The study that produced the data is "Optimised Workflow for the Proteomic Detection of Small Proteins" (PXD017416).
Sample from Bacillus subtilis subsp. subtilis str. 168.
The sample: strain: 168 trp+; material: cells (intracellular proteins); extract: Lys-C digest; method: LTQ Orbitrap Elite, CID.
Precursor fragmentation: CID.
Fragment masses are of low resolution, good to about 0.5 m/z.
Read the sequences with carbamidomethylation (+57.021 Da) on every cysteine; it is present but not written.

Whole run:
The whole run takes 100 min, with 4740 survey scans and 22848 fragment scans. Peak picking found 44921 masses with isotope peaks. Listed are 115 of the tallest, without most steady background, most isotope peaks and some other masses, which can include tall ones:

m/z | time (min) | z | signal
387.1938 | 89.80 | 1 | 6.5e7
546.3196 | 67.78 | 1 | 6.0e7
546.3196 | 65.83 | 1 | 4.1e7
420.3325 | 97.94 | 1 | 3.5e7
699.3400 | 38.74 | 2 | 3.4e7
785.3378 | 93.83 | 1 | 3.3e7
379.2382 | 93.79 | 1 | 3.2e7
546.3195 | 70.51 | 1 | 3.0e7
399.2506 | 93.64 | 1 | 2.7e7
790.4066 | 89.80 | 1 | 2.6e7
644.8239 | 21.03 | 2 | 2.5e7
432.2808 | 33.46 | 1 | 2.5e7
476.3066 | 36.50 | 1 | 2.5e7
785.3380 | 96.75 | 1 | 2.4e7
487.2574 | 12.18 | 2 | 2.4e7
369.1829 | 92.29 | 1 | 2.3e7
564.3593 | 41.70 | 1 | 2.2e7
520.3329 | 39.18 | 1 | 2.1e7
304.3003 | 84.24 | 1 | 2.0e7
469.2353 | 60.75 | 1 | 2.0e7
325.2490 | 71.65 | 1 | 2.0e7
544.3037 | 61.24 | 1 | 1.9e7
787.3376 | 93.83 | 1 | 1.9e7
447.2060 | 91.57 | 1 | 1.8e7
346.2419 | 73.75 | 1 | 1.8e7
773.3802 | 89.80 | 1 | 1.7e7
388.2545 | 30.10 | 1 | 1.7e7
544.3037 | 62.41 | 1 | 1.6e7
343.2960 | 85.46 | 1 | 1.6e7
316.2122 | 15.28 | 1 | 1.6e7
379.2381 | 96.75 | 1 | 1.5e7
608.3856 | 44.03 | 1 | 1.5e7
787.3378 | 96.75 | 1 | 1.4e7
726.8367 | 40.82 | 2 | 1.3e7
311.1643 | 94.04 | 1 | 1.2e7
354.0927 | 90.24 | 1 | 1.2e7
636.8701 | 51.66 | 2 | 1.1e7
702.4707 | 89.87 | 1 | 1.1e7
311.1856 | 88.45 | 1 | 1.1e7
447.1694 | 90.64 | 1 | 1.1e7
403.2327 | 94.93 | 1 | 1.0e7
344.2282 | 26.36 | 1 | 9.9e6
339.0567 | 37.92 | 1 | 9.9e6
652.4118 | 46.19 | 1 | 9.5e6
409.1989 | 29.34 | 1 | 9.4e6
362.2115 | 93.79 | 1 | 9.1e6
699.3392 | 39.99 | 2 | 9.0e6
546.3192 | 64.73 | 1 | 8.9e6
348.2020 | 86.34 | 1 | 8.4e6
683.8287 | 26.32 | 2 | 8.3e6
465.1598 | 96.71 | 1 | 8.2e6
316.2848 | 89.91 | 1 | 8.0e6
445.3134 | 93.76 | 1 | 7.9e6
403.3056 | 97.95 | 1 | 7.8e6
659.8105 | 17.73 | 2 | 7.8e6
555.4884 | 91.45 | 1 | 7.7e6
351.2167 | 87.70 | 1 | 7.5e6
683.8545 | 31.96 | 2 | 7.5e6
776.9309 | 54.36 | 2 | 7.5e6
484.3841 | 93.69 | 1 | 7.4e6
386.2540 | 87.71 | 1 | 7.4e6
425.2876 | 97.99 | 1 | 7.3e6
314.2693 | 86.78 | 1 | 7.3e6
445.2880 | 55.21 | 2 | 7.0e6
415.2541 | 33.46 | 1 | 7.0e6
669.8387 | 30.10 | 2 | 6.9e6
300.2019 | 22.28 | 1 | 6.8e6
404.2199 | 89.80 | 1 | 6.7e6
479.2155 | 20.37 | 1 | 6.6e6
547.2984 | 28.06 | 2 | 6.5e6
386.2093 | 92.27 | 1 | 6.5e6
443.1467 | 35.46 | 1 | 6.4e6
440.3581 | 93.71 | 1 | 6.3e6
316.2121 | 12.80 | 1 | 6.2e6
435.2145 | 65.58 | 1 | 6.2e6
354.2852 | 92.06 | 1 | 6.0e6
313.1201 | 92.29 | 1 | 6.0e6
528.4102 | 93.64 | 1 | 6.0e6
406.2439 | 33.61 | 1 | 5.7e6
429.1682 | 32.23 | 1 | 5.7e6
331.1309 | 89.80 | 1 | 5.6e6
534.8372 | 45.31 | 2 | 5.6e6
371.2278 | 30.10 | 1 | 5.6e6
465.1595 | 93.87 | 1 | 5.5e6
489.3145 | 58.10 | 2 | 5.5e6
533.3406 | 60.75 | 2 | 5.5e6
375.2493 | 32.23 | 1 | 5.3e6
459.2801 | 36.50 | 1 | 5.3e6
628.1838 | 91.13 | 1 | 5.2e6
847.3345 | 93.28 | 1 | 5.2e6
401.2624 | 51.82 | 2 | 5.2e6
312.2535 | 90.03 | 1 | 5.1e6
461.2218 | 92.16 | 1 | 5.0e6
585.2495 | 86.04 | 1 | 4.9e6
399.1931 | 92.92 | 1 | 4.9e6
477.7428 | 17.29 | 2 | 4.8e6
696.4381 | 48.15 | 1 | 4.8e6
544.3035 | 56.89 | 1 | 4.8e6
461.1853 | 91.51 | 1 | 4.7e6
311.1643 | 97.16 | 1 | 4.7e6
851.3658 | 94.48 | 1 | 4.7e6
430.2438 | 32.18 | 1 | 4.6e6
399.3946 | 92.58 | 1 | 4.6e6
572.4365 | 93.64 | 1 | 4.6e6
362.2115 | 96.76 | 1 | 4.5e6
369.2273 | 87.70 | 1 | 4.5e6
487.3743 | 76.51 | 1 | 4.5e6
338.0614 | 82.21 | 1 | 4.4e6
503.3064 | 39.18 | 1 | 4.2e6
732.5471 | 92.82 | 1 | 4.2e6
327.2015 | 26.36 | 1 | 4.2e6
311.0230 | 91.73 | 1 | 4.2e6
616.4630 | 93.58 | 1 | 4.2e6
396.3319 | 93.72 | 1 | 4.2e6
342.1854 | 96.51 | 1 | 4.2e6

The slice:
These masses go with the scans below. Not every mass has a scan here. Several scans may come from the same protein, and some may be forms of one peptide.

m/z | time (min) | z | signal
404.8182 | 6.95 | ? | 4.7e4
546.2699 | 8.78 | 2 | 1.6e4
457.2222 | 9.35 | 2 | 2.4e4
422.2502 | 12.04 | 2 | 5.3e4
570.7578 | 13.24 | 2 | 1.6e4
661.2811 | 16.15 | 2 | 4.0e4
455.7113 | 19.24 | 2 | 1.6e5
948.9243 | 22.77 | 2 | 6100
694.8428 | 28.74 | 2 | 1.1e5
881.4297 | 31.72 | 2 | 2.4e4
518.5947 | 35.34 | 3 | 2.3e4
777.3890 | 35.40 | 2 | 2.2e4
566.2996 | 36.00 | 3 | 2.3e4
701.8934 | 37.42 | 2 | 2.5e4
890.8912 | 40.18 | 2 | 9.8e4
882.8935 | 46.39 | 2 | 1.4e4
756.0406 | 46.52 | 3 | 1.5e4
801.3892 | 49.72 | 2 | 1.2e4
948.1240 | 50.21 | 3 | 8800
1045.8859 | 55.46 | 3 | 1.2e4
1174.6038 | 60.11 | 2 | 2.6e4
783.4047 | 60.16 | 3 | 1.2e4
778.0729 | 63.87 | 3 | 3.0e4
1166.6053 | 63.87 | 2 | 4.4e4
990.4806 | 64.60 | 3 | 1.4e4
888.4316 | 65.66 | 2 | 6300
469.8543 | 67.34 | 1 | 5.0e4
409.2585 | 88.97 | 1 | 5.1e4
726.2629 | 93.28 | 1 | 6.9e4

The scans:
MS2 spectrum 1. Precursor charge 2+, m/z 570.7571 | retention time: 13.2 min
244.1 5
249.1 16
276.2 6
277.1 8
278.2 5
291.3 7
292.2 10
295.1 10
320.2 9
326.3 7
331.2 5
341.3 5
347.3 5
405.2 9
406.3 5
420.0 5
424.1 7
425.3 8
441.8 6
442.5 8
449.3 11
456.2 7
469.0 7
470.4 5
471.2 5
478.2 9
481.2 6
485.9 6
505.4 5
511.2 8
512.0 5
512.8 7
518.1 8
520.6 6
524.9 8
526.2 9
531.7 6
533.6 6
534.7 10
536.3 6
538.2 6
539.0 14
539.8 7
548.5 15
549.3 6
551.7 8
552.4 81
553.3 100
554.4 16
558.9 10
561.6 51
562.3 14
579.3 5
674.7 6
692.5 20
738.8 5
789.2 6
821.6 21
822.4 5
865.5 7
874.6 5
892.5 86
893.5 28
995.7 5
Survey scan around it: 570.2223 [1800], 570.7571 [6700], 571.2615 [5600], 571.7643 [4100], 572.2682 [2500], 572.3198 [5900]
Fragment ions: 249.1 -> b2, 276.2 -> y2, 292.2 -> a3, 320.2 -> b3, 449.3 -> b4, 478.2 -> y4, 561.6 -> precursor-18^2+, 579.3 -> y5, 692.5 -> y6, 821.6 -> y7, 865.5 -> b8, 874.6 -> y8-18, 892.5 -> y8, 893.5 -> y8 M+1
Assignment: TM(+15.99)AELTSDEK
Posterior probability: 99%
Source protein: dITP/XTP pyrophosphatase (ysnA, P94558)

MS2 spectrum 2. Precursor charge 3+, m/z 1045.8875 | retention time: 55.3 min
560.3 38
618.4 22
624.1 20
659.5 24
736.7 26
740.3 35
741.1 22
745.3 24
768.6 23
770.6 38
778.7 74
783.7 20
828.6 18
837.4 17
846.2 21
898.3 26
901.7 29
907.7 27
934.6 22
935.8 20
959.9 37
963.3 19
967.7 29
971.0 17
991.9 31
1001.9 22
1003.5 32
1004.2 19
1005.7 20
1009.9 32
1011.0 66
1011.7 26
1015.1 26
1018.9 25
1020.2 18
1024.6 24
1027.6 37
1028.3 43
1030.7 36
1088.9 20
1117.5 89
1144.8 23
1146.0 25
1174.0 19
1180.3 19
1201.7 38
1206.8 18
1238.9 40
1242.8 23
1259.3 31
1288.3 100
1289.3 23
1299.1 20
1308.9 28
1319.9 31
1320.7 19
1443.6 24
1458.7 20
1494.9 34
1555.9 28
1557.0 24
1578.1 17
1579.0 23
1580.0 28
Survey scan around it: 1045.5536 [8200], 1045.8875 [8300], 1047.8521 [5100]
Fragment ions: 778.7 -> b23^3+, 1288.3 -> b25^2+ or y25^2+
Assignment: DEADQGYKLGVTLQVKGEGVSASELEALVK at M+2
Posterior probability: 25%
Source protein: Organic hydroperoxide resistance protein OhrA (ohrA, O34762), if the peptide is right

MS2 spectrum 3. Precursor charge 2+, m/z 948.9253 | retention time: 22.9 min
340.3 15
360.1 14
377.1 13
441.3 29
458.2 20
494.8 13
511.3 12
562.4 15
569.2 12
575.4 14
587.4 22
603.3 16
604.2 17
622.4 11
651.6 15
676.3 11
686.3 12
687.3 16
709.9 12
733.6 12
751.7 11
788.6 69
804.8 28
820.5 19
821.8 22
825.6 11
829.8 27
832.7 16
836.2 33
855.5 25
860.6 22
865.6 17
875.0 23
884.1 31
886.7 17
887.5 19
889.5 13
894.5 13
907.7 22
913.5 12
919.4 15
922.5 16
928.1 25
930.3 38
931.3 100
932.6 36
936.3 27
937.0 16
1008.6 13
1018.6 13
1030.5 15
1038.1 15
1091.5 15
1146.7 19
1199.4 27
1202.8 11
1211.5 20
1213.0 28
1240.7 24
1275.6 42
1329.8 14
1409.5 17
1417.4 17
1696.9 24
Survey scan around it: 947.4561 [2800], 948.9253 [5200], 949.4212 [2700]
Fragment ions: 360.1 -> b3, 441.3 -> b4-18, 562.4 -> y5, 622.4 -> b5, 733.6 -> b6-18, 788.6 -> y7, 889.5 -> y8, 1008.6 -> b8, 1018.6 -> y9, 1091.5 -> b9-18, 1146.7 -> y10, 1275.6 -> y11
Assignment: EETVYEQETPETEANK
Posterior probability: 99%
Source protein: Stage II sporulation protein B (spoIIB, P37575)

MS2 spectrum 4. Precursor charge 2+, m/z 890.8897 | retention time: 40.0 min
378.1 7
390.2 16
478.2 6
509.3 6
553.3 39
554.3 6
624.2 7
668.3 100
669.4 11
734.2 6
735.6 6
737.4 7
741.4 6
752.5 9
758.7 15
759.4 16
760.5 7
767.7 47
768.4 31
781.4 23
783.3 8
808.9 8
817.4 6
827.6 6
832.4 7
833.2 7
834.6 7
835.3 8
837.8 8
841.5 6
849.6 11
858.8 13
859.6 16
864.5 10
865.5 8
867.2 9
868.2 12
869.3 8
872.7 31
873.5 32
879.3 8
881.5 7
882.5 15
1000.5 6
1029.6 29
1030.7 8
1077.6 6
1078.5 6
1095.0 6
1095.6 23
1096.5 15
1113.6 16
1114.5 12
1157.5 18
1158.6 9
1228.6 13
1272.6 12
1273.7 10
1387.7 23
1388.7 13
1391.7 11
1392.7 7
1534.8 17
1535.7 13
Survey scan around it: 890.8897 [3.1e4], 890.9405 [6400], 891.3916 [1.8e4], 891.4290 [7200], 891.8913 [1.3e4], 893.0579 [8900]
Fragment ions: 390.2 -> y3, 509.3 -> b4, 553.3 -> y4, 554.3 -> y4 M+1, 668.3 -> y5, 669.4 -> y5 M+1, 734.2 -> b6-18, 752.5 -> b6, 767.7 -> y12^2+, 781.4 -> y6, 841.5 -> y13^2+, 864.5 -> y7-18, 881.5 -> b7-18, 882.5 -> y7, 1000.5 -> b8, 1029.6 -> y8, 1030.7 -> y8 M+1, 1095.6 -> b9-18, 1096.5 -> b9-18 M+1, 1113.6 -> b9, 1114.5 -> b9 M+1, 1157.5 -> y9, 1158.6 -> y9 M+1, 1228.6 -> b10, 1272.6 -> y10, 1273.7 -> y10 M+1, 1387.7 -> y11, 1388.7 -> y11 M+1, 1391.7 -> b11, 1392.7 -> b11 M+1, 1534.8 -> y12, 1535.7 -> y12 M+1
Assignment: VFFDDQM(+15.99)TIDYNEK
Posterior probability: 99%
Source protein: Uncharacterized protein YqkB (yqkB, P54565)

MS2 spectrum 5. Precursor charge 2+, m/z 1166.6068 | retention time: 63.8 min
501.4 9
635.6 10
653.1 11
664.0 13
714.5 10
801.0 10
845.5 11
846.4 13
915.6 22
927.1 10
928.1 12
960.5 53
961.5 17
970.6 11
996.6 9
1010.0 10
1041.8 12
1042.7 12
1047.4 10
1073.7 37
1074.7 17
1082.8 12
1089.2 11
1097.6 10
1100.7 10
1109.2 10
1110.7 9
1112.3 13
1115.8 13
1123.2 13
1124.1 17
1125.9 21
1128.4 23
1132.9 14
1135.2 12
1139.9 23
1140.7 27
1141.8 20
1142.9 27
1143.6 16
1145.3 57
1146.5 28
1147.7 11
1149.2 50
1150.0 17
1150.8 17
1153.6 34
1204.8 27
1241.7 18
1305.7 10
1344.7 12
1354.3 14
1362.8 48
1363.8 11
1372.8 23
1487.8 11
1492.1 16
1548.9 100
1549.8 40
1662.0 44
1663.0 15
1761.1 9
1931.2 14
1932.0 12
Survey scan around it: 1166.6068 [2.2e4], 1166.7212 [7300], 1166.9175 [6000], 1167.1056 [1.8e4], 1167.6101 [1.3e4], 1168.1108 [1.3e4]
Fragment ions: 501.4 -> y5, 714.5 -> y7, 845.5 -> y8, 960.5 -> y9, 961.5 -> y9 M+1, 970.6 -> b10, 1073.7 -> y10, 1074.7 -> y10 M+1, 1100.7 -> a12, 1110.7 -> b12-18, 1123.2 -> y22^2+, 1204.8 -> y11, 1241.7 -> b13-18, 1305.7 -> y12, 1344.7 -> y13-18, 1362.8 -> y13, 1363.8 -> y13 M+1, 1372.8 -> b14, 1487.8 -> b15, 1548.9 -> y15, 1549.8 -> y15 M+1, 1662.0 -> y16, 1663.0 -> y16 M+1, 1761.1 -> y17, 1931.2 -> b19, 1932.0 -> b19 M+1
Assignment: SINIGSVIGEGTMIDMNVVLGGR
Posterior probability: 99%
Source protein: 2,3,4,5-tetrahydropyridine-2,6-dicarboxylate N-acetyltransferase (dapH, O34981)

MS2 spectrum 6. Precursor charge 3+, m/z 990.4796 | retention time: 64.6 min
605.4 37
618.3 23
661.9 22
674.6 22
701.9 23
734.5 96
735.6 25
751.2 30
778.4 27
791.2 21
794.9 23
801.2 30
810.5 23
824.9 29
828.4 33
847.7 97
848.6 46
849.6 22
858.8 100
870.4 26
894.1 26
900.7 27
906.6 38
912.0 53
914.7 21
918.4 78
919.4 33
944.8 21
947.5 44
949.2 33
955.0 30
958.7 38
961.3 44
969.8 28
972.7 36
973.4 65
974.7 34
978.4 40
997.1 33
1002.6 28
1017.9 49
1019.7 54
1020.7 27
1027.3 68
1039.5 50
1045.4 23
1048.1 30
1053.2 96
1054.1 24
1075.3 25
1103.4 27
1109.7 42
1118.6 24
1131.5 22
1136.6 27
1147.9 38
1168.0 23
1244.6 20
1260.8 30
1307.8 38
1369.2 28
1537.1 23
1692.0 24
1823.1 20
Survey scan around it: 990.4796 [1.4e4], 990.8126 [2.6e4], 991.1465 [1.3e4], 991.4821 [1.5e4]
Fragment ions: 605.4 -> y5, 618.3 -> b6, 734.5 -> y6, 735.6 -> y6 M+1, 791.2 -> b15^2+, 847.7 -> y7, 848.6 -> y7 M+1, 912.0 -> b17^2+, 974.7 -> b10, 1002.6 -> y9-17, 1017.9 -> b19-18^2+, 1019.7 -> y9, 1020.7 -> y9 M+1, 1048.1 -> y18^2+, 1053.2 -> b20-18^2+, 1109.7 -> b21-18^2+, 1118.6 -> b21^2+, 1147.9 -> y10, 1260.8 -> y11, 1307.8 -> b13, 1823.1 -> b17
Assignment: AFIN(+0.98)GNTGVVFGEWSEIQTAIEENQSK
Posterior probability: 70%
Close rivals: AFINGN(+0.98)TGVVFGEWSEIQTAIEENQSK (prob. 20%)
Too few site-determining ions to place the modification firmly.
Source protein: 2,3,4,5-tetrahydropyridine-2,6-dicarboxylate N-acetyltransferase (dapH, O34981)

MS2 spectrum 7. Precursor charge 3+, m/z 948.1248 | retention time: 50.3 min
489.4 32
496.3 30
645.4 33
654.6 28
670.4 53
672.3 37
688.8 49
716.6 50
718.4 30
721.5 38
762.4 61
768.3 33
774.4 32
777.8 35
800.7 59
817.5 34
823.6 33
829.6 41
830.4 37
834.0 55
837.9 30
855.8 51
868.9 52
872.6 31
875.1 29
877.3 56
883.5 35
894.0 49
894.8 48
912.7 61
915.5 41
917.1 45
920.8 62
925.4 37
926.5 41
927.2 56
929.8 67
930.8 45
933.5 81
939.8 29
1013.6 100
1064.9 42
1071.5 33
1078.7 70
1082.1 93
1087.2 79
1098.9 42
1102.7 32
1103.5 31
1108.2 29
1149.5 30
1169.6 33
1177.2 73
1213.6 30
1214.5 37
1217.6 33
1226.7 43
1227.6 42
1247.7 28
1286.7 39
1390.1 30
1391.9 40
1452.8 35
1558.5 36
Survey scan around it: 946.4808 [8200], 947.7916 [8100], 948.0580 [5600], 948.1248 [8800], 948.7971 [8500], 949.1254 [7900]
Fragment ions: 489.4 -> y4, 645.4 -> y6, 716.6 -> y7, 817.5 -> b7, 829.6 -> y8, 1098.9 -> b21^2+, 1177.2 -> b23^2+, 1217.6 -> y12, 1226.7 -> b24^2+, 1452.8 -> b13
Assignment: ENNQIAFTYGSNIN(+0.98)GSVSDIAGVVNEK at M+1
Posterior probability: 80%
Source protein: Phosphoribosylformylglycinamidine synthase subunit PurQ (purQ, P12041), if the peptide is right

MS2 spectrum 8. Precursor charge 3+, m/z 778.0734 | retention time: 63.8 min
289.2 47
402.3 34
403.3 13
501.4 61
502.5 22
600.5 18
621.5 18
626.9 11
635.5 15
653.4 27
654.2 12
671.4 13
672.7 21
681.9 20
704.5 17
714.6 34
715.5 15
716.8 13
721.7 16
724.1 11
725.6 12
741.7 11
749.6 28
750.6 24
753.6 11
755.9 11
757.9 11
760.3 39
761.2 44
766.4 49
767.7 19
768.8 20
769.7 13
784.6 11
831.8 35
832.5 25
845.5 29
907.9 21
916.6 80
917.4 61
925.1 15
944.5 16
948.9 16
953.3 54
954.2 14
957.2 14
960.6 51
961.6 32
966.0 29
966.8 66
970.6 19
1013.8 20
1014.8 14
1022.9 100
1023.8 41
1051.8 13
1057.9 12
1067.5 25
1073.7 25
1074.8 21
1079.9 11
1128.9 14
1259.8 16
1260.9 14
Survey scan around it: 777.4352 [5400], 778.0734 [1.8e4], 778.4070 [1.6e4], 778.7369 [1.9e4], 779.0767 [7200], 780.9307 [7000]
Same neutral mass as scan 5, in a different charge state and at about the same time. The peaks in common include that scan's b10, y5, y7, y8, y9 and y10.
Fragment ions: 289.2 -> y3, 402.3 -> y4, 501.4 -> y5, 502.5 -> y5 M+1, 600.5 -> y6, 621.5 -> b13-18^2+, 653.4 -> y12^2+ or b7-18, 671.4 -> b7, 681.9 -> y13^2+, 714.6 -> y7, 715.5 -> y7 M+1, 784.6 -> b8, 831.8 -> y16^2+, 845.5 -> y8, 916.6 -> b18^2+, 953.3 -> y19^2+, 957.2 -> b19-18^2+, 960.6 -> y9, 961.6 -> y9 M+1, 966.0 -> b19^2+, 970.6 -> b10, 1013.8 -> b20-18^2+, 1022.9 -> b20^2+, 1073.7 -> y10, 1074.8 -> y10 M+1, 1079.9 -> b22^2+, 1259.8 -> b13, 1260.9 -> b13 M+1
Assignment: SINIGSVIGEGTMIDMNVVLGGR
Posterior probability: 99%
Source protein: 2,3,4,5-tetrahydropyridine-2,6-dicarboxylate N-acetyltransferase (dapH, O34981)

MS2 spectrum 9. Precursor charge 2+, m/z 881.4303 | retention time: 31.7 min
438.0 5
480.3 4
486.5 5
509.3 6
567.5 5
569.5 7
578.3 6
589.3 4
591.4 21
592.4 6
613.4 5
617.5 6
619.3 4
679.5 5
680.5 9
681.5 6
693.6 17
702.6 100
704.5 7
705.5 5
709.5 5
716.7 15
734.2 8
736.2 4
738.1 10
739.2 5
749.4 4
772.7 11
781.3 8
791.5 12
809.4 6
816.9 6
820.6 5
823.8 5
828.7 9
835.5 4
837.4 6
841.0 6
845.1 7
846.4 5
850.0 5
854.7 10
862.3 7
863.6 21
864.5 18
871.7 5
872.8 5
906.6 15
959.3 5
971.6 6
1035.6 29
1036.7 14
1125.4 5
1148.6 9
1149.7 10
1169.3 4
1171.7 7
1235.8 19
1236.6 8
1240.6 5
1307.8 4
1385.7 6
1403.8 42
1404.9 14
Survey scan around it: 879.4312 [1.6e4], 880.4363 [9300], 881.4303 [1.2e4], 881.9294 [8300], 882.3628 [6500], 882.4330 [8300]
Fragment ions: 509.3 -> b6-18, 591.4 -> y6, 592.4 -> y6 M+1, 693.6 -> y14-18^2+, 702.6 -> y14^2+, 704.5 -> y7, 709.5 -> b8-18, 738.1 -> y15^2+, 772.7 -> y16-18^2+, 791.5 -> y8, 906.6 -> y9, 971.6 -> b10, 1035.6 -> y10, 1036.7 -> y10 M+1, 1148.6 -> y11, 1171.7 -> b12, 1235.8 -> y12, 1236.6 -> y12 M+1, 1403.8 -> y14, 1404.9 -> y14 M+1
Assignment: EASAPASLEDSLGSQTAK
Posterior probability: 99%
Source protein: Stage II sporulation protein B (spoIIB, P37575)

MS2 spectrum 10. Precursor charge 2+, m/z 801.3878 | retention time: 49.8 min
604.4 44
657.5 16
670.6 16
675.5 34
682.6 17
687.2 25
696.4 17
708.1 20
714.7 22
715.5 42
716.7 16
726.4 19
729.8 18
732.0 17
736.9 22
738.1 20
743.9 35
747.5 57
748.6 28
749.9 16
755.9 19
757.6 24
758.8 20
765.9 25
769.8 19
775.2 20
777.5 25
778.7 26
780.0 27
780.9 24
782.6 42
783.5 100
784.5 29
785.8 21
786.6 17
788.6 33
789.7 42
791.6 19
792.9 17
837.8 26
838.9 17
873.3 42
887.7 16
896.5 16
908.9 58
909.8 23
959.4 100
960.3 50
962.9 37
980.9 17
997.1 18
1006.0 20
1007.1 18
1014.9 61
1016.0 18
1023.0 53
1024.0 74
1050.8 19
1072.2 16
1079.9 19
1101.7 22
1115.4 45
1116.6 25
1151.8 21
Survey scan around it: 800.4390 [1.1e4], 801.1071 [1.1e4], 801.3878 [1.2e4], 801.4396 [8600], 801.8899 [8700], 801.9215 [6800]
Fragment ions: 604.4 -> y6, 675.5 -> y7, 715.5 -> b6, 716.7 -> b6 M+1, 743.9 -> y14^2+, 788.6 -> y8, 887.7 -> y9, 1050.8 -> y10, 1151.8 -> y11
Assignment: DDGYTYVIAGLASEK
Posterior probability: 90%
Source protein: Stage II sporulation protein B (spoIIB, P37575)

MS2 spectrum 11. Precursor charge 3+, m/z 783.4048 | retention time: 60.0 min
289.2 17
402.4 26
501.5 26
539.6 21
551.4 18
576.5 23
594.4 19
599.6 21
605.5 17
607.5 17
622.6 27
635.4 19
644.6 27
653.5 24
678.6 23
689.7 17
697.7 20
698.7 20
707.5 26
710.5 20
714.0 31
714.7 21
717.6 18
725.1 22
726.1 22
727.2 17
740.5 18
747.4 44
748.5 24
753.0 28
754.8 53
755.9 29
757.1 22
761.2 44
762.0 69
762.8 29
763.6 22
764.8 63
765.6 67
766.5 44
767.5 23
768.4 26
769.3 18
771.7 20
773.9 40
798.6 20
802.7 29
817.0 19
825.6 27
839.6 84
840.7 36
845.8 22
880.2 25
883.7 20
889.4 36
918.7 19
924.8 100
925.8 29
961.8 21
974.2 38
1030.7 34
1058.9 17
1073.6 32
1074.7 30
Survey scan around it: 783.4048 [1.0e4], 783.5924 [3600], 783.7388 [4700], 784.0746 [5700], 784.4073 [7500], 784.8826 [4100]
Against scan 8, this peptide measures about 15.99 Da heavier. The peaks in common include that scan's y3, y4, y5 and y10. Moved by the same mass, divided by the ion's charge: that scan's b18^2+ to 924.8, b19^2+ to 974.2, b20^2+ to 1030.7, y16^2+ to 839.6.
Fragment ions: 289.2 -> y3, 402.4 -> y4, 501.5 -> y5, 754.8 -> y14^2+, 839.6 -> y16^2+, 889.4 -> y17^2+, 924.8 -> b18^2+, 974.2 -> b19^2+, 1030.7 -> b20^2+, 1073.6 -> y10
Assignment: SINIGSVIGEGTM(+15.99)IDMNVVLGGR
Posterior probability: 95%
Source protein: 2,3,4,5-tetrahydropyridine-2,6-dicarboxylate N-acetyltransferase (dapH, O34981)

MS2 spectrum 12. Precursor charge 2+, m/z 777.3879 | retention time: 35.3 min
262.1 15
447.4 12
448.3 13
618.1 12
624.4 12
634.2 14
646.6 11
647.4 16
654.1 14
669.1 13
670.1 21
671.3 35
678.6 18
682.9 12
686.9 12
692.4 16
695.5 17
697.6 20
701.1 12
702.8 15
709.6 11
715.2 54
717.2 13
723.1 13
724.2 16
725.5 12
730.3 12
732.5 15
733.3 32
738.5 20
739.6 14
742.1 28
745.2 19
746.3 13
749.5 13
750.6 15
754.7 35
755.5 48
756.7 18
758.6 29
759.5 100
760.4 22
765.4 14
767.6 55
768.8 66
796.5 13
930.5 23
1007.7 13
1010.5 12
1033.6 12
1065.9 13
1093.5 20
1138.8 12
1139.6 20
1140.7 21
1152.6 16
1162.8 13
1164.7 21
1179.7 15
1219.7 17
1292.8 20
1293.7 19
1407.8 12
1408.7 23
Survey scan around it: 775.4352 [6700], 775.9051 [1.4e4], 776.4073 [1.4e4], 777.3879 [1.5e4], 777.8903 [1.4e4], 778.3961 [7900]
Fragment ions: 262.1 -> b2 or y2, 624.4 -> y5, 738.5 -> y6, 768.8 -> precursor-18^2+, 930.5 -> b8, 1007.7 -> y8, 1164.7 -> b10, 1179.7 -> y10, 1292.8 -> y11 or b11, 1407.8 -> b12
Assignment: NFLGDRLNYAQDK
Posterior probability: 99%
Source protein: Uncharacterized protein YmfJ (ymfJ, O31768)

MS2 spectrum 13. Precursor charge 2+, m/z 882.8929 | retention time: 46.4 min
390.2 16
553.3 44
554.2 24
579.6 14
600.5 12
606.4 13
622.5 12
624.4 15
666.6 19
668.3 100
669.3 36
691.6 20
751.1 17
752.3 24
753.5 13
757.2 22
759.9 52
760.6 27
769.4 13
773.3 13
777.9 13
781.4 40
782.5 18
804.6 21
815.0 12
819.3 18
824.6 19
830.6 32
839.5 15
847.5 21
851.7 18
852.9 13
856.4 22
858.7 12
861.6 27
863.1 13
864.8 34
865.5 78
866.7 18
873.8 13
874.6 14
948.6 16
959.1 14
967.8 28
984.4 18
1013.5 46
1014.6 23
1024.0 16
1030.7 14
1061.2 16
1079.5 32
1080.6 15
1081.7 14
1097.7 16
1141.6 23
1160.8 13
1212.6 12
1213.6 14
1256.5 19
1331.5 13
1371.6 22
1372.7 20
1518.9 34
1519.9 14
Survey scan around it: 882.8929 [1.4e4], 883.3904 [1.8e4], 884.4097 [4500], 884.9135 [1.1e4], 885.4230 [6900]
Compared with scan 4, this peptide measures about 15.99 Da lighter. The peaks in common include scan 4's b6, y3, y4, y5 and y6. Shifted by that mass: that scan's b8 to 984.4, b10 to 1212.6, y8 to 1013.5, y9 to 1141.6, y10 to 1256.5.
Fragment ions: 390.2 -> y3, 553.3 -> y4, 606.4 -> b5-18, 624.4 -> b5, 668.3 -> y5, 669.3 -> y5 M+1, 752.3 -> b6, 753.5 -> b6 M+1, 759.9 -> y12^2+, 781.4 -> y6, 782.5 -> y6 M+1, 873.8 -> precursor-18^2+, 984.4 -> b8, 1013.5 -> y8, 1014.6 -> y8 M+1, 1079.5 -> b9-18, 1080.6 -> b9-18 M+1, 1141.6 -> y9, 1212.6 -> b10, 1256.5 -> y10, 1371.6 -> y11, 1372.7 -> y11 M+1, 1518.9 -> y12, 1519.9 -> y12 M+1
Assignment: VFFDDQMTIDYNEK
Posterior probability: 99%
Source protein: Uncharacterized protein YqkB (yqkB, P54565)

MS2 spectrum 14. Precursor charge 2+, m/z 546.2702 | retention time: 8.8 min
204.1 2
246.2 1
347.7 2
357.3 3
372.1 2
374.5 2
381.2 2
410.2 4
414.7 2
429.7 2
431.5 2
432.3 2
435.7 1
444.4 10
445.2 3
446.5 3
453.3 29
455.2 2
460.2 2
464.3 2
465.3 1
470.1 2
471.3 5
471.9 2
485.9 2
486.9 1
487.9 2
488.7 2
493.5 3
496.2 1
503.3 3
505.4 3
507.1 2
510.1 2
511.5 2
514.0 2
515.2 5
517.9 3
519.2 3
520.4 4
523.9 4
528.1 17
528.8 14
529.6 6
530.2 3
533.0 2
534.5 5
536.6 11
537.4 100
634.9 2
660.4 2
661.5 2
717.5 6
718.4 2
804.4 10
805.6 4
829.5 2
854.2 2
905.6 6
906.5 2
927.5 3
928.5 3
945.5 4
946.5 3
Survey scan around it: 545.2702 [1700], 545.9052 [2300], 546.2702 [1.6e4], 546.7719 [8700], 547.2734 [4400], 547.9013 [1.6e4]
Fragment ions: 357.3 -> b4-18, 432.3 -> b5, 444.4 -> y9-18^2+, 453.3 -> y9^2+, 517.9 -> y10^2+, 528.1 -> b6-18, 537.4 -> precursor-18^2+, 660.4 -> y6, 717.5 -> y7, 718.4 -> y7 M+1, 804.4 -> y8, 805.6 -> y8 M+1, 829.5 -> b9-17, 905.6 -> y9, 906.5 -> y9 M+1, 927.5 -> b10-18, 945.5 -> b10, 946.5 -> b10 M+1
Assignment: GETSGNTQAVK
Posterior probability: 99%
Source protein: Histidine biosynthesis bifunctional protein HisIE (hisI, O34912)

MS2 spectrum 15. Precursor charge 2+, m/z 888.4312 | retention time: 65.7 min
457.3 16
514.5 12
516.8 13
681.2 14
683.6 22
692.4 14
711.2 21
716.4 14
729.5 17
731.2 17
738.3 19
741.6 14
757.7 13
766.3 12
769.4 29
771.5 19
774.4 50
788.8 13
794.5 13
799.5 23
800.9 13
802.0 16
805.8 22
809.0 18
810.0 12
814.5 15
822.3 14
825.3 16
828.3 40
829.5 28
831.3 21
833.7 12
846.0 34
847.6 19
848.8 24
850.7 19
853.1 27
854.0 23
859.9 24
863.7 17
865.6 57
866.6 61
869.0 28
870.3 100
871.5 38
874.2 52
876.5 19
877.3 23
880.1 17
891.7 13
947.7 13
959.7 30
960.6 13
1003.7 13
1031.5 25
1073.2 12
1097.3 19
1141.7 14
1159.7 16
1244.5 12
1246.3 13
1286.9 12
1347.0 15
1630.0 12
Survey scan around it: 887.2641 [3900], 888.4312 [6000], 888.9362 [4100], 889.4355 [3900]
Fragment ions: 457.3 -> y3, 514.5 -> y4, 741.6 -> y6, 799.5 -> b8-18, 828.3 -> y7, 959.7 -> y8, 960.6 -> y8 M+1, 1159.7 -> y10, 1244.5 -> b12-18
Assignment: DDTVVSTVMSNLGFYK
Posterior probability: 90%
Source protein: Phosphoglucosamine mutase (glmM, O34824)

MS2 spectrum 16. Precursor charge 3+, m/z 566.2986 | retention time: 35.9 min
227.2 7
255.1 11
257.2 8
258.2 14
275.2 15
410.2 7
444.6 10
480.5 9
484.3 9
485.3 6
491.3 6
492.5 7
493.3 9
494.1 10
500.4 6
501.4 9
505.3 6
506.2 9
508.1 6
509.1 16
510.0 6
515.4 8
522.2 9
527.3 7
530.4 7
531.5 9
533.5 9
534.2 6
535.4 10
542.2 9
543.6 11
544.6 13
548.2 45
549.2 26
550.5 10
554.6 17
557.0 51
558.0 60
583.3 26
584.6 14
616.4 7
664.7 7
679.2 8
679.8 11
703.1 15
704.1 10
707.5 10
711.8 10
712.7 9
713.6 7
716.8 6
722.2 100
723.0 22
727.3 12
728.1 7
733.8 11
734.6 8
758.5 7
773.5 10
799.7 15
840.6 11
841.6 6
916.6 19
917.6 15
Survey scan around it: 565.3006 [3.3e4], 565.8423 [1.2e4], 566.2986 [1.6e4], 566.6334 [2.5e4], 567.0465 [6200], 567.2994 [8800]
Fragment ions: none made
Assignment: no peptide assigned

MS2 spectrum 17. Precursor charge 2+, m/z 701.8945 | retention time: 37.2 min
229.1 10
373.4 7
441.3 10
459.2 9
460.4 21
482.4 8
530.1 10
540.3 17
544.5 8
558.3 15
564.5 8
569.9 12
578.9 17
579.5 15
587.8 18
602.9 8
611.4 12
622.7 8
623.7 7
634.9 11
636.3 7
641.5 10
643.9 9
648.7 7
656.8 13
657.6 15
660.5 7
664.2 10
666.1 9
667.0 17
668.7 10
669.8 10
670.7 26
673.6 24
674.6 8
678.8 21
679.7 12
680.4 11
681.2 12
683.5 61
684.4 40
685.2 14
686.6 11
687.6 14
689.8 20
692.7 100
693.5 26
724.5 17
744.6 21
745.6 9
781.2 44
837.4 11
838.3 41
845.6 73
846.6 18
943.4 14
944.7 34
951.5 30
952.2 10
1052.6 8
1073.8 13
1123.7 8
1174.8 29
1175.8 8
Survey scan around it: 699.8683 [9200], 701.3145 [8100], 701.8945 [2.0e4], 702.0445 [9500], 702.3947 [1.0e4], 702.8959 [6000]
Fragment ions: 229.1 -> b2, 373.4 -> y3, 441.3 -> b4-18, 459.2 -> b4, 460.4 -> y4, 540.3 -> b5-18, 558.3 -> b5, 641.5 -> b6-18, 673.6 -> y6, 674.6 -> y6 M+1, 692.7 -> precursor-18^2+, 744.6 -> y7, 745.6 -> y7 M+1, 845.6 -> y8, 846.6 -> y8 M+1, 943.4 -> b9, 944.7 -> y9, 1073.8 -> y10, 1174.8 -> y11, 1175.8 -> y11 M+1
Assignment: VETEVTANVSLLK
Posterior probability: 99%
Source protein: Organic hydroperoxide resistance protein OhrA (ohrA, O34762)

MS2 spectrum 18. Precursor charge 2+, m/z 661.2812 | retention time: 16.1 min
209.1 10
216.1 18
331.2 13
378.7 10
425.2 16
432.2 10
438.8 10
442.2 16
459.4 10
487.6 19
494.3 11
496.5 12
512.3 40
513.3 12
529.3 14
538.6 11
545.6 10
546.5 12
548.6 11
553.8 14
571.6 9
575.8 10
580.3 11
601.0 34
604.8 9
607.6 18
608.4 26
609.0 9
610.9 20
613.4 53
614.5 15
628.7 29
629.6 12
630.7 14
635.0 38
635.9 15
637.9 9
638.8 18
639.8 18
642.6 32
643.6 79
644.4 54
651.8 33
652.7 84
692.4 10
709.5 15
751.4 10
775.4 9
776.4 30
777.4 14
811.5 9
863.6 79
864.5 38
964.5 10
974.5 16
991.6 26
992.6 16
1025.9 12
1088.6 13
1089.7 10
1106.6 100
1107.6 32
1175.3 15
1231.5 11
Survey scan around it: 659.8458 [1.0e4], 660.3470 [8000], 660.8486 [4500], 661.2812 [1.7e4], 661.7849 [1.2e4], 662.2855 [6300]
Fragment ions: 216.1 -> b2, 331.2 -> b3, 425.2 -> y3, 442.2 -> b4-17, 459.4 -> b4, 496.5 -> y8^2+, 512.3 -> y4, 513.3 -> y4 M+1, 529.3 -> b5-17, 553.8 -> y9^2+, 610.9 -> y10^2+, 613.4 -> y5, 614.5 -> y5 M+1, 652.7 -> precursor-18^2+, 692.4 -> b6-17, 709.5 -> b6, 776.4 -> y6, 777.4 -> y6 M+1, 863.6 -> y7, 864.5 -> y7 M+1, 974.5 -> y8-17, 991.6 -> y8, 992.6 -> y8 M+1, 1088.6 -> y9-18, 1089.7 -> y9-18 M+1, 1106.6 -> y9, 1107.6 -> y9 M+1
Assignment: TNDQSYTSYDK
Posterior probability: 99%
Source protein: Iron uptake system component EfeM (efeM, P39596)

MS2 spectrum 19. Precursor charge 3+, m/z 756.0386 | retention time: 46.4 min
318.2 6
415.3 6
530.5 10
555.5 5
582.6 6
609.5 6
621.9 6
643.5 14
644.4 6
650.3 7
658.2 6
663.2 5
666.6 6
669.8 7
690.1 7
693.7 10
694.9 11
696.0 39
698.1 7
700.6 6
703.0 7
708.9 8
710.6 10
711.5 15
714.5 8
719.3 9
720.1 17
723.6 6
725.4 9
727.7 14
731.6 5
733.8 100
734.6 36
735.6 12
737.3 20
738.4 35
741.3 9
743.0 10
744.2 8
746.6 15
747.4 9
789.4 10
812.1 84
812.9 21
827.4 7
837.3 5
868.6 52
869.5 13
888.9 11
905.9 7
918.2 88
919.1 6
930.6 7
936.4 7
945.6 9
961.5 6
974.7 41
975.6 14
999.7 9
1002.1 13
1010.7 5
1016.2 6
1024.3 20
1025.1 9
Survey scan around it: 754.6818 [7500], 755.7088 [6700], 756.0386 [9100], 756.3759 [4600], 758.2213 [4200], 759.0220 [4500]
Fragment ions: 318.2 -> b3, 530.5 -> b5, 643.5 -> b6, 644.4 -> b6 M+1, 743.0 -> b14-18^2+, 812.1 -> y14^2+, 868.6 -> y15^2+, 918.2 -> y16^2+, 974.7 -> y17^2+, 999.7 -> b10, 1002.1 -> b18-18^2+
Assignment: FAVIVLPGSN(+0.98)CDIDM(+15.99)YHAVK
Posterior probability: 50%
Close rivals: FAVIVLPGSNCDIDM(+15.99)YHAVK at M+1 (prob. 30%)
The extra dalton could be deamidation or an isotope peak.
Source protein: Phosphoribosylformylglycinamidine synthase subunit PurQ (purQ, P12041)

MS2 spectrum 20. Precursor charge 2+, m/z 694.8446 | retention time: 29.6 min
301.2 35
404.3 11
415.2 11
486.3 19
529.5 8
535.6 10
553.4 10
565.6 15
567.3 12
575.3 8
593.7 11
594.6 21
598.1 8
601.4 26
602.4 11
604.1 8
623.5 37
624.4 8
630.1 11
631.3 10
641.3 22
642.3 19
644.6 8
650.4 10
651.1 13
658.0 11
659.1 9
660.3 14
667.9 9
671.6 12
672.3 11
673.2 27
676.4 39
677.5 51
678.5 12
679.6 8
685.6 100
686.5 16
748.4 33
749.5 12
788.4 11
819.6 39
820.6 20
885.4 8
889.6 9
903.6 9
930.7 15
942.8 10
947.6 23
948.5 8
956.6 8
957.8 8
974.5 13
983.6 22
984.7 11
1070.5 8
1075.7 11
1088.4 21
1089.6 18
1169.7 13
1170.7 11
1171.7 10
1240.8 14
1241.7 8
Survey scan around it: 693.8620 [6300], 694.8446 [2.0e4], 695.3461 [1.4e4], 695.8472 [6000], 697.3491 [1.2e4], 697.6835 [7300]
Fragment ions: 301.2 -> y3, 415.2 -> y4, 486.3 -> y5, 553.4 -> b5-17, 601.4 -> y6, 602.4 -> y6 M+1, 641.3 -> b6, 685.6 -> precursor-18^2+, 748.4 -> y7, 749.5 -> y7 M+1, 788.4 -> b7, 819.6 -> y8, 820.6 -> y8 M+1, 885.4 -> b8-18, 903.6 -> b8, 947.6 -> y9, 948.5 -> y9 M+1, 956.6 -> b9-18, 974.5 -> b9, 1070.5 -> b10-18, 1075.7 -> y10, 1088.4 -> b10
Assignment: Q(+0.98)ALQQAFDANPGK
Posterior probability: 95%
Source protein: Uncharacterized protein YqkB (yqkB, P54565)

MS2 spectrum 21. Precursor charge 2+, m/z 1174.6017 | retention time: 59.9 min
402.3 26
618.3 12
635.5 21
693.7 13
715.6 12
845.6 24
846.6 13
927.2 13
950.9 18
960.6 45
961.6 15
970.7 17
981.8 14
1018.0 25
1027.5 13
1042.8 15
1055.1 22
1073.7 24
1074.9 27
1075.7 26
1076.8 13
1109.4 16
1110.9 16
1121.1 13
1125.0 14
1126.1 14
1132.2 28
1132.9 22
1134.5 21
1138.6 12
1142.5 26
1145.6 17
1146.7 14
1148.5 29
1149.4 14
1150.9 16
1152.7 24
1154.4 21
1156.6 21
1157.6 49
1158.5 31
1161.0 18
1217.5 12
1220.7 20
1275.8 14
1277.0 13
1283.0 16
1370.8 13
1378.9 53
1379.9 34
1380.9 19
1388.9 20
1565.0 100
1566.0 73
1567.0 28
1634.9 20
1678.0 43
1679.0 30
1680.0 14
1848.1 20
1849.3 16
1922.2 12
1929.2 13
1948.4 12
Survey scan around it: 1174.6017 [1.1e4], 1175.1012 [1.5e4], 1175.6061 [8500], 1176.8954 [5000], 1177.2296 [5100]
Against scan 5, this peptide measures about 15.99 Da heavier. Shared peaks include that scan's b10, y8, y9 and y10. Moved by the same mass: scan 5's b14 to 1388.9, y11 to 1220.7, y13 to 1378.9, y15 to 1565.0, y16 to 1678.0.
Fragment ions: 402.3 -> y4, 845.6 -> y8, 846.6 -> y8 M+1, 960.6 -> y9, 961.6 -> y9 M+1, 970.7 -> b10, 1073.7 -> y10, 1074.9 -> y21^2+, 1220.7 -> y11, 1275.8 -> b13, 1370.8 -> b14-18, 1378.9 -> y13, 1379.9 -> y13 M+1, 1388.9 -> b14, 1565.0 -> y15, 1566.0 -> y15 M+1, 1634.9 -> b16, 1678.0 -> y16, 1679.0 -> y16 M+1, 1848.1 -> b18
Assignment: SINIGSVIGEGTM(+15.99)IDMNVVLGGR
Posterior probability: 99%
Source protein: 2,3,4,5-tetrahydropyridine-2,6-dicarboxylate N-acetyltransferase (dapH, O34981)

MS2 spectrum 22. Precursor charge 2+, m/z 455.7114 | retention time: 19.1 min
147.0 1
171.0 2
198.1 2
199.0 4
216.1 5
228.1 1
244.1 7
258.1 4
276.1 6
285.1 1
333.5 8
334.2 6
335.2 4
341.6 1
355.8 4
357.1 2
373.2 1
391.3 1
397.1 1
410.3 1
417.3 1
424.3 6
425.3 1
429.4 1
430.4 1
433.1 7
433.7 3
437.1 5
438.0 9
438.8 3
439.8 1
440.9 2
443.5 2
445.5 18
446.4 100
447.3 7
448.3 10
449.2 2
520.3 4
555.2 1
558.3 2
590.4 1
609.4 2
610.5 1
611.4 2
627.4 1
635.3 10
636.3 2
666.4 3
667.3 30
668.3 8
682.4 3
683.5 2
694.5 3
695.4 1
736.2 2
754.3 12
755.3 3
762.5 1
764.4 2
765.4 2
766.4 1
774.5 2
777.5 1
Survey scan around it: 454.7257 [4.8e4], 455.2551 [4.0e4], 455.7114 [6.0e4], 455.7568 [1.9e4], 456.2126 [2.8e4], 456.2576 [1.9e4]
Fragment ions: 216.1 -> a2, 244.1 -> b2, 258.1 -> y2-18, 276.1 -> y2, 446.4 -> precursor-18^2+, 635.3 -> b5, 636.3 -> b5 M+1, 667.3 -> y5, 668.3 -> y5 M+1
Assignment: ENLDYEK
Posterior probability: 65%
Source protein: Sensor histidine kinase YclK (yclK, P94414), if the peptide is right

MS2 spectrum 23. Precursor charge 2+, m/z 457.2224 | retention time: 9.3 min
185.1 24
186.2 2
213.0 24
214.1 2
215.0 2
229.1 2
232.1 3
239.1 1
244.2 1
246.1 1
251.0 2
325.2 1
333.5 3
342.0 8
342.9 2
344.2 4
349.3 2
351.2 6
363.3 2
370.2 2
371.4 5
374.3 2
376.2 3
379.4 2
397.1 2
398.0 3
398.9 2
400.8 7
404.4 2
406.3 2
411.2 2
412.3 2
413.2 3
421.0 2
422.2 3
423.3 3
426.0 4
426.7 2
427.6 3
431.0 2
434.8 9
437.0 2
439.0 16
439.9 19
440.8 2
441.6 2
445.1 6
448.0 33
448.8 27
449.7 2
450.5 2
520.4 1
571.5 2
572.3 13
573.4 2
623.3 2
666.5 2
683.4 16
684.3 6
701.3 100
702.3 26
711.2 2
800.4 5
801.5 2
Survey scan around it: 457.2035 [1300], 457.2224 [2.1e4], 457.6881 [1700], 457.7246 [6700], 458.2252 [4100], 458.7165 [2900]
Fragment ions: 185.1 -> a2, 213.0 -> b2, 344.2 -> y3, 351.2 -> y6^2+, 400.8 -> y7^2+, 448.0 -> precursor-18^2+, 572.3 -> y5, 573.4 -> y5 M+1, 683.4 -> y6-18, 701.3 -> y6, 702.3 -> y6 M+1, 800.4 -> y7, 801.5 -> y7 M+1
Assignment: LVENNSTH
Posterior probability: 95%
Source protein: Uncharacterized protein YmfJ (ymfJ, O31768)

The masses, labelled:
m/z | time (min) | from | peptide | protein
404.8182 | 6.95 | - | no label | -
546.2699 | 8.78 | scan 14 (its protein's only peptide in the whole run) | GETSGNTQAVK | hisI (rests on one peptide)
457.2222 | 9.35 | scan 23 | LVENNSTH | ymfJ
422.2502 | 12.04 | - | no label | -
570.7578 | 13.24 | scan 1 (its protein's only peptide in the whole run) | TM(+15.99)AELTSDEK | ysnA (rests on one peptide)
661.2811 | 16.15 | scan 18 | TNDQSYTSYDK | efeM
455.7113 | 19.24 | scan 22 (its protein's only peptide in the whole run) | ENLDYEK (uncertain) | yclK, if the peptide is right (rests on one peptide)
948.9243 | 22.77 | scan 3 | EETVYEQETPETEANK | spoIIB
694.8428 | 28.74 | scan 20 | Q(+0.98)ALQQAFDANPGK | yqkB
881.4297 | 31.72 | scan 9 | EASAPASLEDSLGSQTAK | spoIIB
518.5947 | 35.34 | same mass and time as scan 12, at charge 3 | NFLGDRLNYAQDK | ymfJ
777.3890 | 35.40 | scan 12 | NFLGDRLNYAQDK | ymfJ
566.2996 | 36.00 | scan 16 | no label | -
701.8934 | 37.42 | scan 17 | VETEVTANVSLLK | ohrA
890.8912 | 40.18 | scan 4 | VFFDDQM(+15.99)TIDYNEK | yqkB
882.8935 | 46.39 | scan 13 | VFFDDQMTIDYNEK | yqkB
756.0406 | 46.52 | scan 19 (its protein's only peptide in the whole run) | FAVIVLPGSN(+0.98)CDIDM(+15.99)YHAVK (uncertain) | purQ (rests on one peptide)
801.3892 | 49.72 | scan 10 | DDGYTYVIAGLASEK | spoIIB
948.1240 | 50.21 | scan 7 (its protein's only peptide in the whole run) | ENNQIAFTYGSNIN(+0.98)GSVSDIAGVVNEK at M+1 (uncertain) | purQ, if the peptide is right (rests on one peptide)
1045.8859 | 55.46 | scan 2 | DEADQGYKLGVTLQVKGEGVSASELEALVK at M+2 (only a guess) | ohrA, if the peptide is right
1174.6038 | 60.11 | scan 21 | SINIGSVIGEGTM(+15.99)IDMNVVLGGR | dapH
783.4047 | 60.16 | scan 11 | SINIGSVIGEGTM(+15.99)IDMNVVLGGR | dapH
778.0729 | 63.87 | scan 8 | SINIGSVIGEGTMIDMNVVLGGR | dapH
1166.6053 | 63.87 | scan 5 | SINIGSVIGEGTMIDMNVVLGGR | dapH
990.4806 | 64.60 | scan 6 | AFIN(+0.98)GNTGVVFGEWSEIQTAIEENQSK (site uncertain) | dapH
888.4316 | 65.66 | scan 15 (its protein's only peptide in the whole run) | DDTVVSTVMSNLGFYK | glmM (rests on one peptide)
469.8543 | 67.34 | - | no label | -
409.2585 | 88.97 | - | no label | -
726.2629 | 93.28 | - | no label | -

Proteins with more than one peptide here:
- Scans 3, 9 and 10: 3 peptides of Stage II sporulation protein B (spoIIB, P37575). These scans cover residues 25-40, 137-154 and 214-228 of its 332 residues.
- Scans 4, 13 and 20: 2 peptides of Uncharacterized protein YqkB (yqkB, P54565). These scans cover residues 11-23 and 72-85 of its 107 residues.
- Scans 5, 6, 8, 11 and 21: 2 peptides of 2,3,4,5-tetrahydropyridine-2,6-dicarboxylate N-acetyltransferase (dapH, O34981). These scans cover residues 41-67 and 117-139 of its 236 residues.
- Scans 12 and 23: 2 peptides of Uncharacterized protein YmfJ (ymfJ, O31768). These scans cover residues 12-24 and 78-85 of its 85 residues.